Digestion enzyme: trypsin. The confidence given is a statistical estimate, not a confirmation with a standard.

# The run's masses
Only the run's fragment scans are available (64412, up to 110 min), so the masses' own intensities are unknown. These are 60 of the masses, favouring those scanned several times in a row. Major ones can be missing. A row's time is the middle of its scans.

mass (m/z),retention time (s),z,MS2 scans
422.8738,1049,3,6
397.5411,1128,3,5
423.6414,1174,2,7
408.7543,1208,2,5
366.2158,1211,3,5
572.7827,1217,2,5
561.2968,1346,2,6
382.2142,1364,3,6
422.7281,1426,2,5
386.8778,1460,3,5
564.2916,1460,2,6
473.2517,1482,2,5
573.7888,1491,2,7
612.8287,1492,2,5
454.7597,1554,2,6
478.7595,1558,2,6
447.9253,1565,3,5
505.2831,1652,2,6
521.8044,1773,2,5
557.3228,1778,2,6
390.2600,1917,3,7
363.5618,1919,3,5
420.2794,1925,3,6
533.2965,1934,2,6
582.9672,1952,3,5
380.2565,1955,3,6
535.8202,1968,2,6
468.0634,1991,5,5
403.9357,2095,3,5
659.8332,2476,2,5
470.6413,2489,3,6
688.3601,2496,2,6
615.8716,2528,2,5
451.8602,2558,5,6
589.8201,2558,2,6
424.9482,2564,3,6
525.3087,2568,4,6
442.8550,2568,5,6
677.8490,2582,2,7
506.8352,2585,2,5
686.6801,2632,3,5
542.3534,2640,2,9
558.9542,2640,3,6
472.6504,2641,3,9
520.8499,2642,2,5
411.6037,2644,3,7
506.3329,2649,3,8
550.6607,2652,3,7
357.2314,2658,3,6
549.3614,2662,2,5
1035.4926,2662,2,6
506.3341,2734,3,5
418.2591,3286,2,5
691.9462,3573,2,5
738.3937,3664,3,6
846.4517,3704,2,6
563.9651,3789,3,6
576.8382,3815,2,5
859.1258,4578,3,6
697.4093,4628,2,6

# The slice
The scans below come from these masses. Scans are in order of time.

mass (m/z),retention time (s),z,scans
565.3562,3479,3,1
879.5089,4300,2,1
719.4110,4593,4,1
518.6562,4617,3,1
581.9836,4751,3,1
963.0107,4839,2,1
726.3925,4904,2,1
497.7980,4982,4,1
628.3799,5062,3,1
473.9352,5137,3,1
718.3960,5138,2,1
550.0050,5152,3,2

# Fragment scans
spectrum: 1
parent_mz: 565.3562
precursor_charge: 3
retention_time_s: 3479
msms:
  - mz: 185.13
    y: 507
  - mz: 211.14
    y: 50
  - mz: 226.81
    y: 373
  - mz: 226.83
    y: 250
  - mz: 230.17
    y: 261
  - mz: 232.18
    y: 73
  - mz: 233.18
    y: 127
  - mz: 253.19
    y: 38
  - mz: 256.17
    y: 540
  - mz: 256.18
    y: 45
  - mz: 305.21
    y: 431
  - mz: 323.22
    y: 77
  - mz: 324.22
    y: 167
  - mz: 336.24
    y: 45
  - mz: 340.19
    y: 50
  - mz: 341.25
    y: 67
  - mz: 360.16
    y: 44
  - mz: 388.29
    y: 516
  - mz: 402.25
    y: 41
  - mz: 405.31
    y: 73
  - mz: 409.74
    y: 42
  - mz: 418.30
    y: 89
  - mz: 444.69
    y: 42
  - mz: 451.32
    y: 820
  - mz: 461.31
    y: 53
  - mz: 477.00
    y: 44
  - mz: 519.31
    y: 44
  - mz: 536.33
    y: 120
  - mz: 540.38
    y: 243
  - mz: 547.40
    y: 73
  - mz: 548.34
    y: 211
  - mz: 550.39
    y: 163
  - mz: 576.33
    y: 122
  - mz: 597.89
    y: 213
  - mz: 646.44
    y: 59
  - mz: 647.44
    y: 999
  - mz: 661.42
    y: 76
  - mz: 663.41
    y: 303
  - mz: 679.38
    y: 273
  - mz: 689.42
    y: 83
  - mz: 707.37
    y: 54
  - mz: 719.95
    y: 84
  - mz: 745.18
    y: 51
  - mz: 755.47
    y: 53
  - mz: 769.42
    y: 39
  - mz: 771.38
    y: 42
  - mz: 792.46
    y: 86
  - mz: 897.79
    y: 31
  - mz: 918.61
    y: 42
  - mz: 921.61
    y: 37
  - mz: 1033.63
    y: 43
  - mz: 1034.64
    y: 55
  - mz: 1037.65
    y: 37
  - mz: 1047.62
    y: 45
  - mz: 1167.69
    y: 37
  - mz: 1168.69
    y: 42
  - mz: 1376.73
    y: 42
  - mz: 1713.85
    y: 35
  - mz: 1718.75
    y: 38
Putative IDs:
1) IAALMDK(+304.21)PVK(+304.21) - 0.99
Ion assignments: b_2+ = 185.13 | b_3+ = 256.17 | tag ion = 305.21 | y_3++ = 324.22 | internal-LMD = 360.16 | y_1+ = 451.32 | y_4++ = 540.38 | internal-DK(+304.21) = 548.34 | y_2+ = 550.39 | y_5++ = 597.89 | y_3+ = 647.44 | y_6++ = 663.41 | internal-MDK(+304.21) = 679.38 | y_7++ = 719.95 | y_8++ = 755.47 | internal-LMDK(+304.21) = 792.46 | b_7+ = 1047.62

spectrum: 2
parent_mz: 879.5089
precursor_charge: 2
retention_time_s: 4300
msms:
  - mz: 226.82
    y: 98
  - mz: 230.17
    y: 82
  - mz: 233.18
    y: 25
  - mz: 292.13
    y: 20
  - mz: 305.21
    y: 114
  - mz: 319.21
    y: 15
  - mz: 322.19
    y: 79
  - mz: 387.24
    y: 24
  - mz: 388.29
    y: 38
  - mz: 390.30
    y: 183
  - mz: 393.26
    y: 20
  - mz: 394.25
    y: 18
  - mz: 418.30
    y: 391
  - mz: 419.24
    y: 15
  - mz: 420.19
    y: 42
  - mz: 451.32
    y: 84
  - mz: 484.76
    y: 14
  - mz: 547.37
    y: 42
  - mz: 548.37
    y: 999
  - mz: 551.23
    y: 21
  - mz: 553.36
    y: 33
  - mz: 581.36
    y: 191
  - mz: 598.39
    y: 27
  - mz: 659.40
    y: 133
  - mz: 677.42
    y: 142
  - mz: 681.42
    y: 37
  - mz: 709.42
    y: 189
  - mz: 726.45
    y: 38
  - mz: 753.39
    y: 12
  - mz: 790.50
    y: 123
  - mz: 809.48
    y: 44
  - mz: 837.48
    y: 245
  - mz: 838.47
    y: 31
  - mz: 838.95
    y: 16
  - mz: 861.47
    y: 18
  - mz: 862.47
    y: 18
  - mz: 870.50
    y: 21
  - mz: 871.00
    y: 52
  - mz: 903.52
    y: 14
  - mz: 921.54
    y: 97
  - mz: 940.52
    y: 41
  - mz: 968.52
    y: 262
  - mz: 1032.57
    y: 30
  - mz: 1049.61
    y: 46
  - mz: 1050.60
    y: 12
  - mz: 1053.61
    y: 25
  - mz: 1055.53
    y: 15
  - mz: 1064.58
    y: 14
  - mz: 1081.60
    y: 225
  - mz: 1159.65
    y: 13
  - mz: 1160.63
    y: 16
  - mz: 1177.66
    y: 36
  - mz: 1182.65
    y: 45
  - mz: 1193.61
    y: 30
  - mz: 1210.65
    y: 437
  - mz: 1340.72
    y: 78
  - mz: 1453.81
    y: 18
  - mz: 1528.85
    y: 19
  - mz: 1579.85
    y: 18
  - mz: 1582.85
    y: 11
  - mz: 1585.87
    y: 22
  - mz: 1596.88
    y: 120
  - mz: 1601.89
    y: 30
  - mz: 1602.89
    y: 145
Putative IDs:
1) (+304.21)-IYQQMLEPK(+304.21) - 0.99
Ion assignments: internal-YQ = 292.13 | tag ion = 305.21 | y_4-NH3++ = 387.24 | a_1+ = 390.30 | b_1+ = 418.30 | internal-YQQ = 420.19 | y_1+ = 451.32 | y_2+ = 548.37 | internal-YQQM = 551.23 | a_2+ = 553.36 | b_2+ = 581.36 | y_3-H2O+ = 659.40 | y_3+ = 677.42 | a_3+ = 681.42 | b_3+ = 709.42 | y_4+ = 790.50 | a_4+ = 809.48 | b_4+ = 837.48 | precursor-H2O++ = 870.50 | precursor-NH3++ = 871.00 | y_5-H2O+ = 903.52 | y_5+ = 921.54 | a_5+ = 940.52 | b_5+ = 968.52 | y_6-NH3+ = 1032.57 | a_6+ = 1053.61 | b_6-NH3+ = 1064.58 | b_6+ = 1081.60 | y_7-H2O+ = 1159.65 | y_7-NH3+ = 1160.63 | y_7+ = 1177.66 | a_7+ = 1182.65 | b_7-NH3+ = 1193.61 | b_7+ = 1210.65 | y_8+ = 1340.72

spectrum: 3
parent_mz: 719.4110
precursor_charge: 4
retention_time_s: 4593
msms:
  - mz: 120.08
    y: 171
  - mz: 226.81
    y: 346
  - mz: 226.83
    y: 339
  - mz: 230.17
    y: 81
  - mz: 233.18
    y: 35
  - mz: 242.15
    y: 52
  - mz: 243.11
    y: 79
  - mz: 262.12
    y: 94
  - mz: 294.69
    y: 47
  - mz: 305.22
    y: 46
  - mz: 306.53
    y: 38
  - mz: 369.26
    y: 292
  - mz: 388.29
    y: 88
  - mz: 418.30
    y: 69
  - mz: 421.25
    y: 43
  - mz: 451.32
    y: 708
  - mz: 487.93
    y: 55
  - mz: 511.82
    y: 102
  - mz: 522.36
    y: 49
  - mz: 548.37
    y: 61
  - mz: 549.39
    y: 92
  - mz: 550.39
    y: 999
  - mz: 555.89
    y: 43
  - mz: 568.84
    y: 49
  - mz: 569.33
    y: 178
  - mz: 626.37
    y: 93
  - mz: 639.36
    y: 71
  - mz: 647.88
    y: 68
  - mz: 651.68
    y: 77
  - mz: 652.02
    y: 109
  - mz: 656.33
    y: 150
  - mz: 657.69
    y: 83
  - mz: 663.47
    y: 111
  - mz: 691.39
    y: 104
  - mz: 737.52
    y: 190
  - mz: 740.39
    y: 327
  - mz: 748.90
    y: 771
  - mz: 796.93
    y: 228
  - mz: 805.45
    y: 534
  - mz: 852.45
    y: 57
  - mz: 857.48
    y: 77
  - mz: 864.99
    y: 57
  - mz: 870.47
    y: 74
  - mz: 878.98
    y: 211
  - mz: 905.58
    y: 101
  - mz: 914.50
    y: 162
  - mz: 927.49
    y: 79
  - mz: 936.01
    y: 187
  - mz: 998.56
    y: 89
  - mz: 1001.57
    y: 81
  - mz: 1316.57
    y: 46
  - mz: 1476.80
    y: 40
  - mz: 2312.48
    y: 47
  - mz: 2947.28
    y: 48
Putative IDs:
1) (+304.21)-K(+304.21)PGMDR(+0.98)SDLFNVNAGIVK(+304.21) - 0.90
Ion assignments: imm(F) = 120.08 | internal-AGI = 242.15 | internal-NAG = 243.11 | internal-FN = 262.12 | tag ion = 305.22 | b_1++ = 369.26 | y_1+ = 451.32 | b_4++ = 511.82 | y_2+ = 550.39 | b_5++ = 569.33 | b_6-NH3++ = 639.36 | b_6++ = 647.88 | y_3+ = 663.47 | b_7++ = 691.39 | b_1+ = 737.52 | b_8-NH3++ = 740.39 | b_8++ = 748.90 | b_9-NH3++ = 796.93 | b_9++ = 805.45 | b_10-NH3++ = 870.47 | b_10++ = 878.98 | y_6+ = 905.58 | b_11-NH3++ = 927.49 | b_11++ = 936.01

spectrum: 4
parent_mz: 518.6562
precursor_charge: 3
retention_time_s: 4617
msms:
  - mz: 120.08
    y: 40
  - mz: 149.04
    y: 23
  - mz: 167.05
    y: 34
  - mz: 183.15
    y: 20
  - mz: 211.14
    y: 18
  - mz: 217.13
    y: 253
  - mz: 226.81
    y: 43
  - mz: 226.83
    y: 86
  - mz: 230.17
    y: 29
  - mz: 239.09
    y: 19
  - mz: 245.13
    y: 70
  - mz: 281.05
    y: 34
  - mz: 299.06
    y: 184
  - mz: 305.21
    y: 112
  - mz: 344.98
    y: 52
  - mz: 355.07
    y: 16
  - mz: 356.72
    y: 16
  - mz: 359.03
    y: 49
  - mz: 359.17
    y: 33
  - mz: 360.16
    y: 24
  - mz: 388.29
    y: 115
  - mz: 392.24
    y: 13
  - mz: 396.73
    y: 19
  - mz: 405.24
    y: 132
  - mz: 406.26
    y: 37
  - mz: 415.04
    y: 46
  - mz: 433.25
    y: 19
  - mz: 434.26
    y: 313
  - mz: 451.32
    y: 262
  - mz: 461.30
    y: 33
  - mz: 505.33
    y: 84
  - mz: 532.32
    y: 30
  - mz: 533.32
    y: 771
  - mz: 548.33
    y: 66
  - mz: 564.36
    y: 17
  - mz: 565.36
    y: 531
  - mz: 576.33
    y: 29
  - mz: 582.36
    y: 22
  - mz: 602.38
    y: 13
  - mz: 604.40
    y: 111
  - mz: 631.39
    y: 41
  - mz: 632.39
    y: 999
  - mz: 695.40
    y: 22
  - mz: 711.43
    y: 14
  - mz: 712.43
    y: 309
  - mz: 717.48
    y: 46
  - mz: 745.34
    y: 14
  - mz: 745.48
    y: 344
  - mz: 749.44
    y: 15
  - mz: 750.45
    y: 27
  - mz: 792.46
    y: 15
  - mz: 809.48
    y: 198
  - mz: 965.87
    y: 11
Putative IDs:
1) (+304.21)-EVVLPFNK(+304.21) - 0.99
Ion assignments: imm(F) = 120.08 | internal-LP-CO = 183.15 | internal-LP = 211.14 | internal-PF-CO = 217.13 | internal-PF = 245.13 | tag ion = 305.21 | y_3++ = 356.72 | internal-PFN = 359.17 | y_4-NH3++ = 396.73 | y_4++ = 405.24 | a_1+ = 406.26 | b_1+ = 434.26 | y_1+ = 451.32 | a_2+ = 505.33 | b_2+ = 533.32 | y_2-NH3+ = 548.33 | y_2+ = 565.36 | a_3+ = 604.40 | b_3+ = 632.39 | y_3-NH3+ = 695.40 | y_3+ = 712.43 | a_4+ = 717.48 | b_4+ = 745.48 | y_4-NH3+ = 792.46 | y_4+ = 809.48

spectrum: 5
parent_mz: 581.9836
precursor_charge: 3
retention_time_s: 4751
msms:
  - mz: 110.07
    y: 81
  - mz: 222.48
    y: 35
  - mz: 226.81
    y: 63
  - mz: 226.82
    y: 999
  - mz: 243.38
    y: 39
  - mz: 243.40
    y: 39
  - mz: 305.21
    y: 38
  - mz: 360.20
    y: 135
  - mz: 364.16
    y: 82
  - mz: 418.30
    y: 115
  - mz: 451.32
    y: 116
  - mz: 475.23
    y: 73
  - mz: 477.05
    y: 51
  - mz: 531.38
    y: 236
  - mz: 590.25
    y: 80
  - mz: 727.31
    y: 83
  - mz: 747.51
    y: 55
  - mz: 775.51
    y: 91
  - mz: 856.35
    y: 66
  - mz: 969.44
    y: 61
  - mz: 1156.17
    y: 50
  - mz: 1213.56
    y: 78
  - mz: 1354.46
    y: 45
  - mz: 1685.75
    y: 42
Putative IDs:
1) (+304.21)-LIPFLEHDDANR - 0.99
Ion assignments: imm(H) = 110.07 | tag ion = 305.21 | y_3+ = 360.20 | y_6++ = 364.16 | b_1+ = 418.30 | y_4+ = 475.23 | b_2+ = 531.38 | y_5+ = 590.25 | y_6+ = 727.31 | a_4+ = 747.51 | b_4+ = 775.51 | y_7+ = 856.35 | y_8+ = 969.44 | y_10+ = 1213.56

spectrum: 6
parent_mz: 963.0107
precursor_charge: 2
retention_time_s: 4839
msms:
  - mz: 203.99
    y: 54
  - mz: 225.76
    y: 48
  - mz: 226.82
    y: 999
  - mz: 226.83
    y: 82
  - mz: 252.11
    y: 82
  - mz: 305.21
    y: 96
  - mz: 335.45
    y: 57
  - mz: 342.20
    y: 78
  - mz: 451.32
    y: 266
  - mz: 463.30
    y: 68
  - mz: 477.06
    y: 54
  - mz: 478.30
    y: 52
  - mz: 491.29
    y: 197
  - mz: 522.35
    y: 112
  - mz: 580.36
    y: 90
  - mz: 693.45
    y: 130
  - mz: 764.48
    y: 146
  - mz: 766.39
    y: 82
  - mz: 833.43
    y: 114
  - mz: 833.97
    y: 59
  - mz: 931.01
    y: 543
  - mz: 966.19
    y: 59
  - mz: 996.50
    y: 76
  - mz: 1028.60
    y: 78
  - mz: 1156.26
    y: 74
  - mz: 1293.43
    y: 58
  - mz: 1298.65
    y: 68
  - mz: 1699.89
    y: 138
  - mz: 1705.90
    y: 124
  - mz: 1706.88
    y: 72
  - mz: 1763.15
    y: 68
Putative IDs:
1) (+304.21)-WM(+15.99)QMYTALEK(+304.21) - 0.90
2) (+304.21)-WMQM(+15.99)YTALEK(+304.21) - 0.05
Ion assignments, assuming the first: tag ion = 305.21 | y_1+ = 451.32 | a_1+ = 463.30 | b_1+ = 491.29 | y_2+ = 580.36 | y_3+ = 693.45 | y_4+ = 764.48 | b_3+ = 766.39 | b_4-CH4SO+ = 833.43 | precursor-CH4SO++ = 931.01 | b_5-CH4SO+ = 996.50 | y_6+ = 1028.60

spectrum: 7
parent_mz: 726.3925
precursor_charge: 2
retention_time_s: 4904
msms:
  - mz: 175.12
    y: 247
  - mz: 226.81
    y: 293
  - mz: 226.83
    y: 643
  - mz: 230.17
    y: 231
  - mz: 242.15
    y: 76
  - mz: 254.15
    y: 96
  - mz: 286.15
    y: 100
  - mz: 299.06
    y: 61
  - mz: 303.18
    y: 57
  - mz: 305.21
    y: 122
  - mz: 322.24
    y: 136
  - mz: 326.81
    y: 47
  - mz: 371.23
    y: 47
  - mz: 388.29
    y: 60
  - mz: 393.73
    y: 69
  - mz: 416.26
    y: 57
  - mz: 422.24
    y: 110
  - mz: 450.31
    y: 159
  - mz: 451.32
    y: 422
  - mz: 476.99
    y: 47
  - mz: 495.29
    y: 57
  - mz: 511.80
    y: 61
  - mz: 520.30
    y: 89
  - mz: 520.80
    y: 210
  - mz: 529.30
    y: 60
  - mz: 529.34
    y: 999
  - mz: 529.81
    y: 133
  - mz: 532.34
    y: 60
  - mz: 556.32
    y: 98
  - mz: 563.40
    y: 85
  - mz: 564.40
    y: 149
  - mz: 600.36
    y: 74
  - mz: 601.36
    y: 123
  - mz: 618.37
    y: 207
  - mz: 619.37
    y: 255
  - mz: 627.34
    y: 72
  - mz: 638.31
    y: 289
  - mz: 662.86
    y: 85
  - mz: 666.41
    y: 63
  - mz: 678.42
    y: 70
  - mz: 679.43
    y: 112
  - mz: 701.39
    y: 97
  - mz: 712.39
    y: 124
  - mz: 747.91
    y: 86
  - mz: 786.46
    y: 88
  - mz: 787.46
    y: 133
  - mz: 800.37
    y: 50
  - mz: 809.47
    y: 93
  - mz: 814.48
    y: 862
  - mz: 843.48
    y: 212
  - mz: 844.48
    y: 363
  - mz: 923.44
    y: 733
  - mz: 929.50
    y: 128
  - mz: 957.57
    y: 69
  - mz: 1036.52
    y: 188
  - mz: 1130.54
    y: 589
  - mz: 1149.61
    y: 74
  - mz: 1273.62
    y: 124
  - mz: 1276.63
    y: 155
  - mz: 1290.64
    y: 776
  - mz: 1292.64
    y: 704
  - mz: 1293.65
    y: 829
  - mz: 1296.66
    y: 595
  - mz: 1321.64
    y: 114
Putative IDs:
1) (+304.21)-W(+31.99)DLGDIIGAR - 0.90
Ion assignments: y_1+ = 175.12 | internal-IGA = 242.15 | y_3-NH3+ = 286.15 | y_3+ = 303.18 | tag ion = 305.21 | y_4+ = 416.26 | a_1+ = 495.29 | y_5+ = 529.34 | y_6-NH3+ = 627.34 | b_2+ = 638.31 | y_7+ = 701.39 | y_8+ = 814.48 | b_5+ = 923.44 | y_9+ = 929.50 | b_6+ = 1036.52 | b_7+ = 1149.61

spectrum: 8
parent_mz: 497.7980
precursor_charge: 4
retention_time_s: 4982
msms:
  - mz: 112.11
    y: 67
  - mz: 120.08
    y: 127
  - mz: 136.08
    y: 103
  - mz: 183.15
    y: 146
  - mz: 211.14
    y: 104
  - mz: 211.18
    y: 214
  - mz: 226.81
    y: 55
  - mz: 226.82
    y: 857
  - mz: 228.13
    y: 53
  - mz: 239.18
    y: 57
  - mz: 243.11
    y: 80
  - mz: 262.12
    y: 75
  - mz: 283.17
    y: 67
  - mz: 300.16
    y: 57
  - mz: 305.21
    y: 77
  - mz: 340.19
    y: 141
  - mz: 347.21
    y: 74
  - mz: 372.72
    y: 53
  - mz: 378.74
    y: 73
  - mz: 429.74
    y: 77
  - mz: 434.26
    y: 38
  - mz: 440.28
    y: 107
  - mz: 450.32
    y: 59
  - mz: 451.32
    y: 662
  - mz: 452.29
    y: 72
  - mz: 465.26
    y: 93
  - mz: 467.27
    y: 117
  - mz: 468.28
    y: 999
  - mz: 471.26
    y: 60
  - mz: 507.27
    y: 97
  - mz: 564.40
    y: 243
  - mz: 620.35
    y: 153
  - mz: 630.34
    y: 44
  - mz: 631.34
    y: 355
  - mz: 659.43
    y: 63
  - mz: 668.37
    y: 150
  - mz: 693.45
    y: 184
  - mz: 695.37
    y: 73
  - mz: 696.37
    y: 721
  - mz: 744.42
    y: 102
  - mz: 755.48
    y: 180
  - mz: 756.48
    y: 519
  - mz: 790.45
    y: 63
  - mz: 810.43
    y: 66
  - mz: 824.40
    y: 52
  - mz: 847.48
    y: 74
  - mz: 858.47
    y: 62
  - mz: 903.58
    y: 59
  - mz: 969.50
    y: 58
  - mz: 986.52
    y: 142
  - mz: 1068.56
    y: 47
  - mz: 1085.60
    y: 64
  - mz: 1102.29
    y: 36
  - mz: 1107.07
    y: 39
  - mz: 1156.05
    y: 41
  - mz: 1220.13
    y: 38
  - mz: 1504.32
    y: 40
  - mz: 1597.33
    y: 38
Putative IDs:
1) (+304.21)-YYLNAGVPIEIK(+304.21) - 0.99
Ion assignments: imm(Y) = 136.08 | internal-AGV = 228.13 | internal-NAG = 243.11 | tag ion = 305.21 | internal-PIE = 340.19 | a_1+ = 440.28 | y_1+ = 451.32 | y_5++ = 452.29 | b_1+ = 468.28 | y_2+ = 564.40 | b_2+ = 631.34 | y_3+ = 693.45 | b_3+ = 744.42 | b_4+ = 858.47 | y_5+ = 903.58 | b_6-NH3+ = 969.50 | b_6+ = 986.52 | b_7-NH3+ = 1068.56 | b_7+ = 1085.60

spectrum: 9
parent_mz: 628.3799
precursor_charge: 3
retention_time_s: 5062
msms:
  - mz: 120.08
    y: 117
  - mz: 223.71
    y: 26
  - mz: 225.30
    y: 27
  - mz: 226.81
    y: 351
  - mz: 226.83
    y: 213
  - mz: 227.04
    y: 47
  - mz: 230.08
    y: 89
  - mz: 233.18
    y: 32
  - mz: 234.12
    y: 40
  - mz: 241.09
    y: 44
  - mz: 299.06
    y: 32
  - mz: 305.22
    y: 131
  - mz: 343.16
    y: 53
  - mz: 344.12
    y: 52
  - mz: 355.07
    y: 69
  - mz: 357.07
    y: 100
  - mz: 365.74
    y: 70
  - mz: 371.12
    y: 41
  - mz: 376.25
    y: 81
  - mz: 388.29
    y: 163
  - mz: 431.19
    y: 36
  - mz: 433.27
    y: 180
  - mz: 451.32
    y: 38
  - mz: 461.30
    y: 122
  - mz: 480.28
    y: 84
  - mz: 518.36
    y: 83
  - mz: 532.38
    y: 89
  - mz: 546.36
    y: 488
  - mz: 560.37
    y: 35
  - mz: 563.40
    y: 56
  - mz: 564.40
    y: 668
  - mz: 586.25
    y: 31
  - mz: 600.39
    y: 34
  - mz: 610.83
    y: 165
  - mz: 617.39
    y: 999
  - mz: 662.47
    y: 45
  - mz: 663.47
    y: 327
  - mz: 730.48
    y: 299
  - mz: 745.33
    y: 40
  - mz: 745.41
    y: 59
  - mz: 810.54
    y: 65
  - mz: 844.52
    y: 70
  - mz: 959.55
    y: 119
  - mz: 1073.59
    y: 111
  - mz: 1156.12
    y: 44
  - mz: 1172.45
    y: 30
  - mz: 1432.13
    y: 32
Putative IDs:
1) (+304.21)-AGIALNDNFVK(+304.21)L - 0.99
Ion assignments: imm(F) = 120.08 | internal-ND = 230.08 | tag ion = 305.22 | internal-LND = 343.16 | internal-NDN = 344.12 | b_1+ = 376.25 | b_2+ = 433.27 | a_3+ = 518.36 | internal-VK(+304.21) = 532.38 | b_3+ = 546.36 | y_2+ = 564.40 | b_4+ = 617.39 | y_3+ = 663.47 | b_5+ = 730.48 | y_4+ = 810.54 | b_6+ = 844.52 | b_7+ = 959.55 | b_8+ = 1073.59

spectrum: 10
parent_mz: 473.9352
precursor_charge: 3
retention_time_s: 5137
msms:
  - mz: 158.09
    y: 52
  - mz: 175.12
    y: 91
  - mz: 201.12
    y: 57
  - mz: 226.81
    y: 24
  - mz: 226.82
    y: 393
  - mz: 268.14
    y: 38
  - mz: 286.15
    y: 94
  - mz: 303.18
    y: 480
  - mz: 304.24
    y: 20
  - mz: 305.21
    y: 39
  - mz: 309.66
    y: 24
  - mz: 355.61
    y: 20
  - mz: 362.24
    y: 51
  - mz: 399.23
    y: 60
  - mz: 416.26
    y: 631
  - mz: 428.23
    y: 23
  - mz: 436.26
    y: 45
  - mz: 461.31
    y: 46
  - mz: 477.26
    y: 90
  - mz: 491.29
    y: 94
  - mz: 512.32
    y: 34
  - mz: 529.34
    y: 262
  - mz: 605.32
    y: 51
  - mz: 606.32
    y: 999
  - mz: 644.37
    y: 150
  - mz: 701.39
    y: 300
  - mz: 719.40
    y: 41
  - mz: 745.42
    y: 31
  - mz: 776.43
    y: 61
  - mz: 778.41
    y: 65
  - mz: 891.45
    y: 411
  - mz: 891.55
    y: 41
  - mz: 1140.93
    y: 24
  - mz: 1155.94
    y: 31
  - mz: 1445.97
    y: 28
Relative to scan 7, the neutral mass is about 31.99 Da lighter. Shared peaks include scan 7's y_1+, y_3+, y_4+, y_5+ and y_7+. Moved by the same mass: scan 7's b_2+ to 606.32, b_5+ to 891.45.
Putative IDs:
1) (+304.21)-WDLGDIIGAR - 0.99
Ion assignments: y_1-NH3+ = 158.09 | y_1+ = 175.12 | y_3-NH3+ = 286.15 | y_3+ = 303.18 | tag ion = 305.21 | y_4-NH3+ = 399.23 | y_4+ = 416.26 | b_1+ = 491.29 | y_5-NH3+ = 512.32 | y_5+ = 529.34 | b_2+ = 606.32 | y_6+ = 644.37 | y_7+ = 701.39 | b_3+ = 719.40 | b_4+ = 776.43 | b_5+ = 891.45

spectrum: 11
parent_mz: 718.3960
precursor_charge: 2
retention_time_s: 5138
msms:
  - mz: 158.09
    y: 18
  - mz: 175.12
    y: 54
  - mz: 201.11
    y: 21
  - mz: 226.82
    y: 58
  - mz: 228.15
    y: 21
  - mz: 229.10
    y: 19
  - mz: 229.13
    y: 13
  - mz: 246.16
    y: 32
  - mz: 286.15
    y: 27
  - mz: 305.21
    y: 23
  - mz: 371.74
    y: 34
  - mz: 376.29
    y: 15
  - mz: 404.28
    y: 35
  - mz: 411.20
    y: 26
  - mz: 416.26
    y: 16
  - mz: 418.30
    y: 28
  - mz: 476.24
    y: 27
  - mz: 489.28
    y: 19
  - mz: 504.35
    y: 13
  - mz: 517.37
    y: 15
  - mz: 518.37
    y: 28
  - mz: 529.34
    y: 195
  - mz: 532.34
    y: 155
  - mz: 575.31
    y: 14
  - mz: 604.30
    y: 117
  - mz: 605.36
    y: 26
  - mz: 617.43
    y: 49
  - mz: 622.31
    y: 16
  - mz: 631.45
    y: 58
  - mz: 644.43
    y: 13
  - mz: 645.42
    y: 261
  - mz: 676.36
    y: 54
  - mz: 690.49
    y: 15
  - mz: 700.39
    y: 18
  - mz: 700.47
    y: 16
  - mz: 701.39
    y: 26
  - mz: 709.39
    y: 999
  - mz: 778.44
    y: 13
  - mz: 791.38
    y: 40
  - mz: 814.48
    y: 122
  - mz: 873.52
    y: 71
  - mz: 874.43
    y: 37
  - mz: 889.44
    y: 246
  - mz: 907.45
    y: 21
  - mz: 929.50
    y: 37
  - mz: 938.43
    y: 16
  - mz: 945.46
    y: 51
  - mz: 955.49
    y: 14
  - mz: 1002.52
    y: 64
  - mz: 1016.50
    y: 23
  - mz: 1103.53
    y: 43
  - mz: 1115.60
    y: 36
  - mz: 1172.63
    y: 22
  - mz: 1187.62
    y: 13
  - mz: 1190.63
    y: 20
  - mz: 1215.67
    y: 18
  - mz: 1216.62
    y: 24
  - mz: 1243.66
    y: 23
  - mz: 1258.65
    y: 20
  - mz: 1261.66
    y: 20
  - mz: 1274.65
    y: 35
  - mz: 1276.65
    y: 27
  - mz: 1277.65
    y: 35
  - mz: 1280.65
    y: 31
Against scan 10, this peptide measures about 15.99 Da heavier. The peaks in common include that scan's y_1+, y_4+, y_5+ and y_7+. Moved by the same mass: scan 10's b_2+ to 622.31, b_5+ to 907.45.
Putative IDs:
1) (+304.21)-W(+15.99)DLGDIIGAR - 0.90
Ion assignments: y_1-NH3+ = 158.09 | y_1+ = 175.12 | y_2-NH3+ = 229.13 | y_2+ = 246.16 | y_3-NH3+ = 286.15 | tag ion = 305.21 | y_4+ = 416.26 | y_5+ = 529.34 | b_2-H2O+ = 604.30 | b_2+ = 622.31 | y_7+ = 701.39 | precursor-H2O++ = 709.39 | y_8+ = 814.48 | b_5-H2O+ = 889.44 | b_5+ = 907.45 | y_9+ = 929.50 | b_6-H2O+ = 1002.52 | b_7-H2O+ = 1115.60 | b_8-H2O+ = 1172.63 | b_8+ = 1190.63 | b_9-H2O+ = 1243.66 | b_9+ = 1261.66

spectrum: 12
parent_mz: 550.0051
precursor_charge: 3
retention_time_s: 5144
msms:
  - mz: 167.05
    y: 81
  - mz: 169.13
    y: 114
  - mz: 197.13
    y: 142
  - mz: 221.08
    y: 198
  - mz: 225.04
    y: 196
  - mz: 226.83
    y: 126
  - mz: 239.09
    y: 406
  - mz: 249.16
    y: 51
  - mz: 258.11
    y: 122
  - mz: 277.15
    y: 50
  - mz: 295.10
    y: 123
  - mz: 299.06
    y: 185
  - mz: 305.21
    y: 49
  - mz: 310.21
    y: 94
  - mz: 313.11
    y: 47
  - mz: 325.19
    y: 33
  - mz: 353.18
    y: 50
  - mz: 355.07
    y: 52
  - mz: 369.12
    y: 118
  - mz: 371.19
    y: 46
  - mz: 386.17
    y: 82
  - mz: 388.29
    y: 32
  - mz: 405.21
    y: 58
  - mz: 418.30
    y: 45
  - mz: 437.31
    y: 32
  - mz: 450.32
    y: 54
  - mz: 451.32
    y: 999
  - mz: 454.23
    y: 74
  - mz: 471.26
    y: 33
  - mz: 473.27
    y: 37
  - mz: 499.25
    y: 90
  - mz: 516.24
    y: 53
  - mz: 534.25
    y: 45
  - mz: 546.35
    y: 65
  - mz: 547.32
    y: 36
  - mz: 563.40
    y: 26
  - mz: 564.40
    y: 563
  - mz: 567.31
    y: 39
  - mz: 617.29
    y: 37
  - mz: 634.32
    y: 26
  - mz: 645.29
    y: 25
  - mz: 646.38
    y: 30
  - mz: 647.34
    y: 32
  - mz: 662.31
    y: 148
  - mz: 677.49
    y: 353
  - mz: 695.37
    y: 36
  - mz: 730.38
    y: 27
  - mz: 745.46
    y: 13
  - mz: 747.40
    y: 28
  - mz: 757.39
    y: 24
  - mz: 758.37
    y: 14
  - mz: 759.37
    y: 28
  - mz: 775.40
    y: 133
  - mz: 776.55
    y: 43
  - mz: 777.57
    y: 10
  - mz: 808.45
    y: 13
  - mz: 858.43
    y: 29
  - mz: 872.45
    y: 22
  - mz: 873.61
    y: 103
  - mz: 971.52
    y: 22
Putative IDs: no peptide assigned

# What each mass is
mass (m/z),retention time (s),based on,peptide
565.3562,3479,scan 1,IAALMDK(+304.21)PVK(+304.21)
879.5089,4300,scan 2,(+304.21)-IYQQMLEPK(+304.21)
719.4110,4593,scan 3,(+304.21)-K(+304.21)PGMDR(+0.98)SDLFNVNAGIVK(+304.21)
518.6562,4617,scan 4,(+304.21)-EVVLPFNK(+304.21)
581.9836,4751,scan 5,(+304.21)-LIPFLEHDDANR
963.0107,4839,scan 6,(+304.21)-WM(+15.99)QMYTALEK(+304.21) (site uncertain)
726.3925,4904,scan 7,(+304.21)-W(+31.99)DLGDIIGAR
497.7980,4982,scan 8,(+304.21)-YYLNAGVPIEIK(+304.21)
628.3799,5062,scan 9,(+304.21)-AGIALNDNFVK(+304.21)L
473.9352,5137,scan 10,(+304.21)-WDLGDIIGAR
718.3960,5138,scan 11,(+304.21)-W(+15.99)DLGDIIGAR
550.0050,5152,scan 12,unknown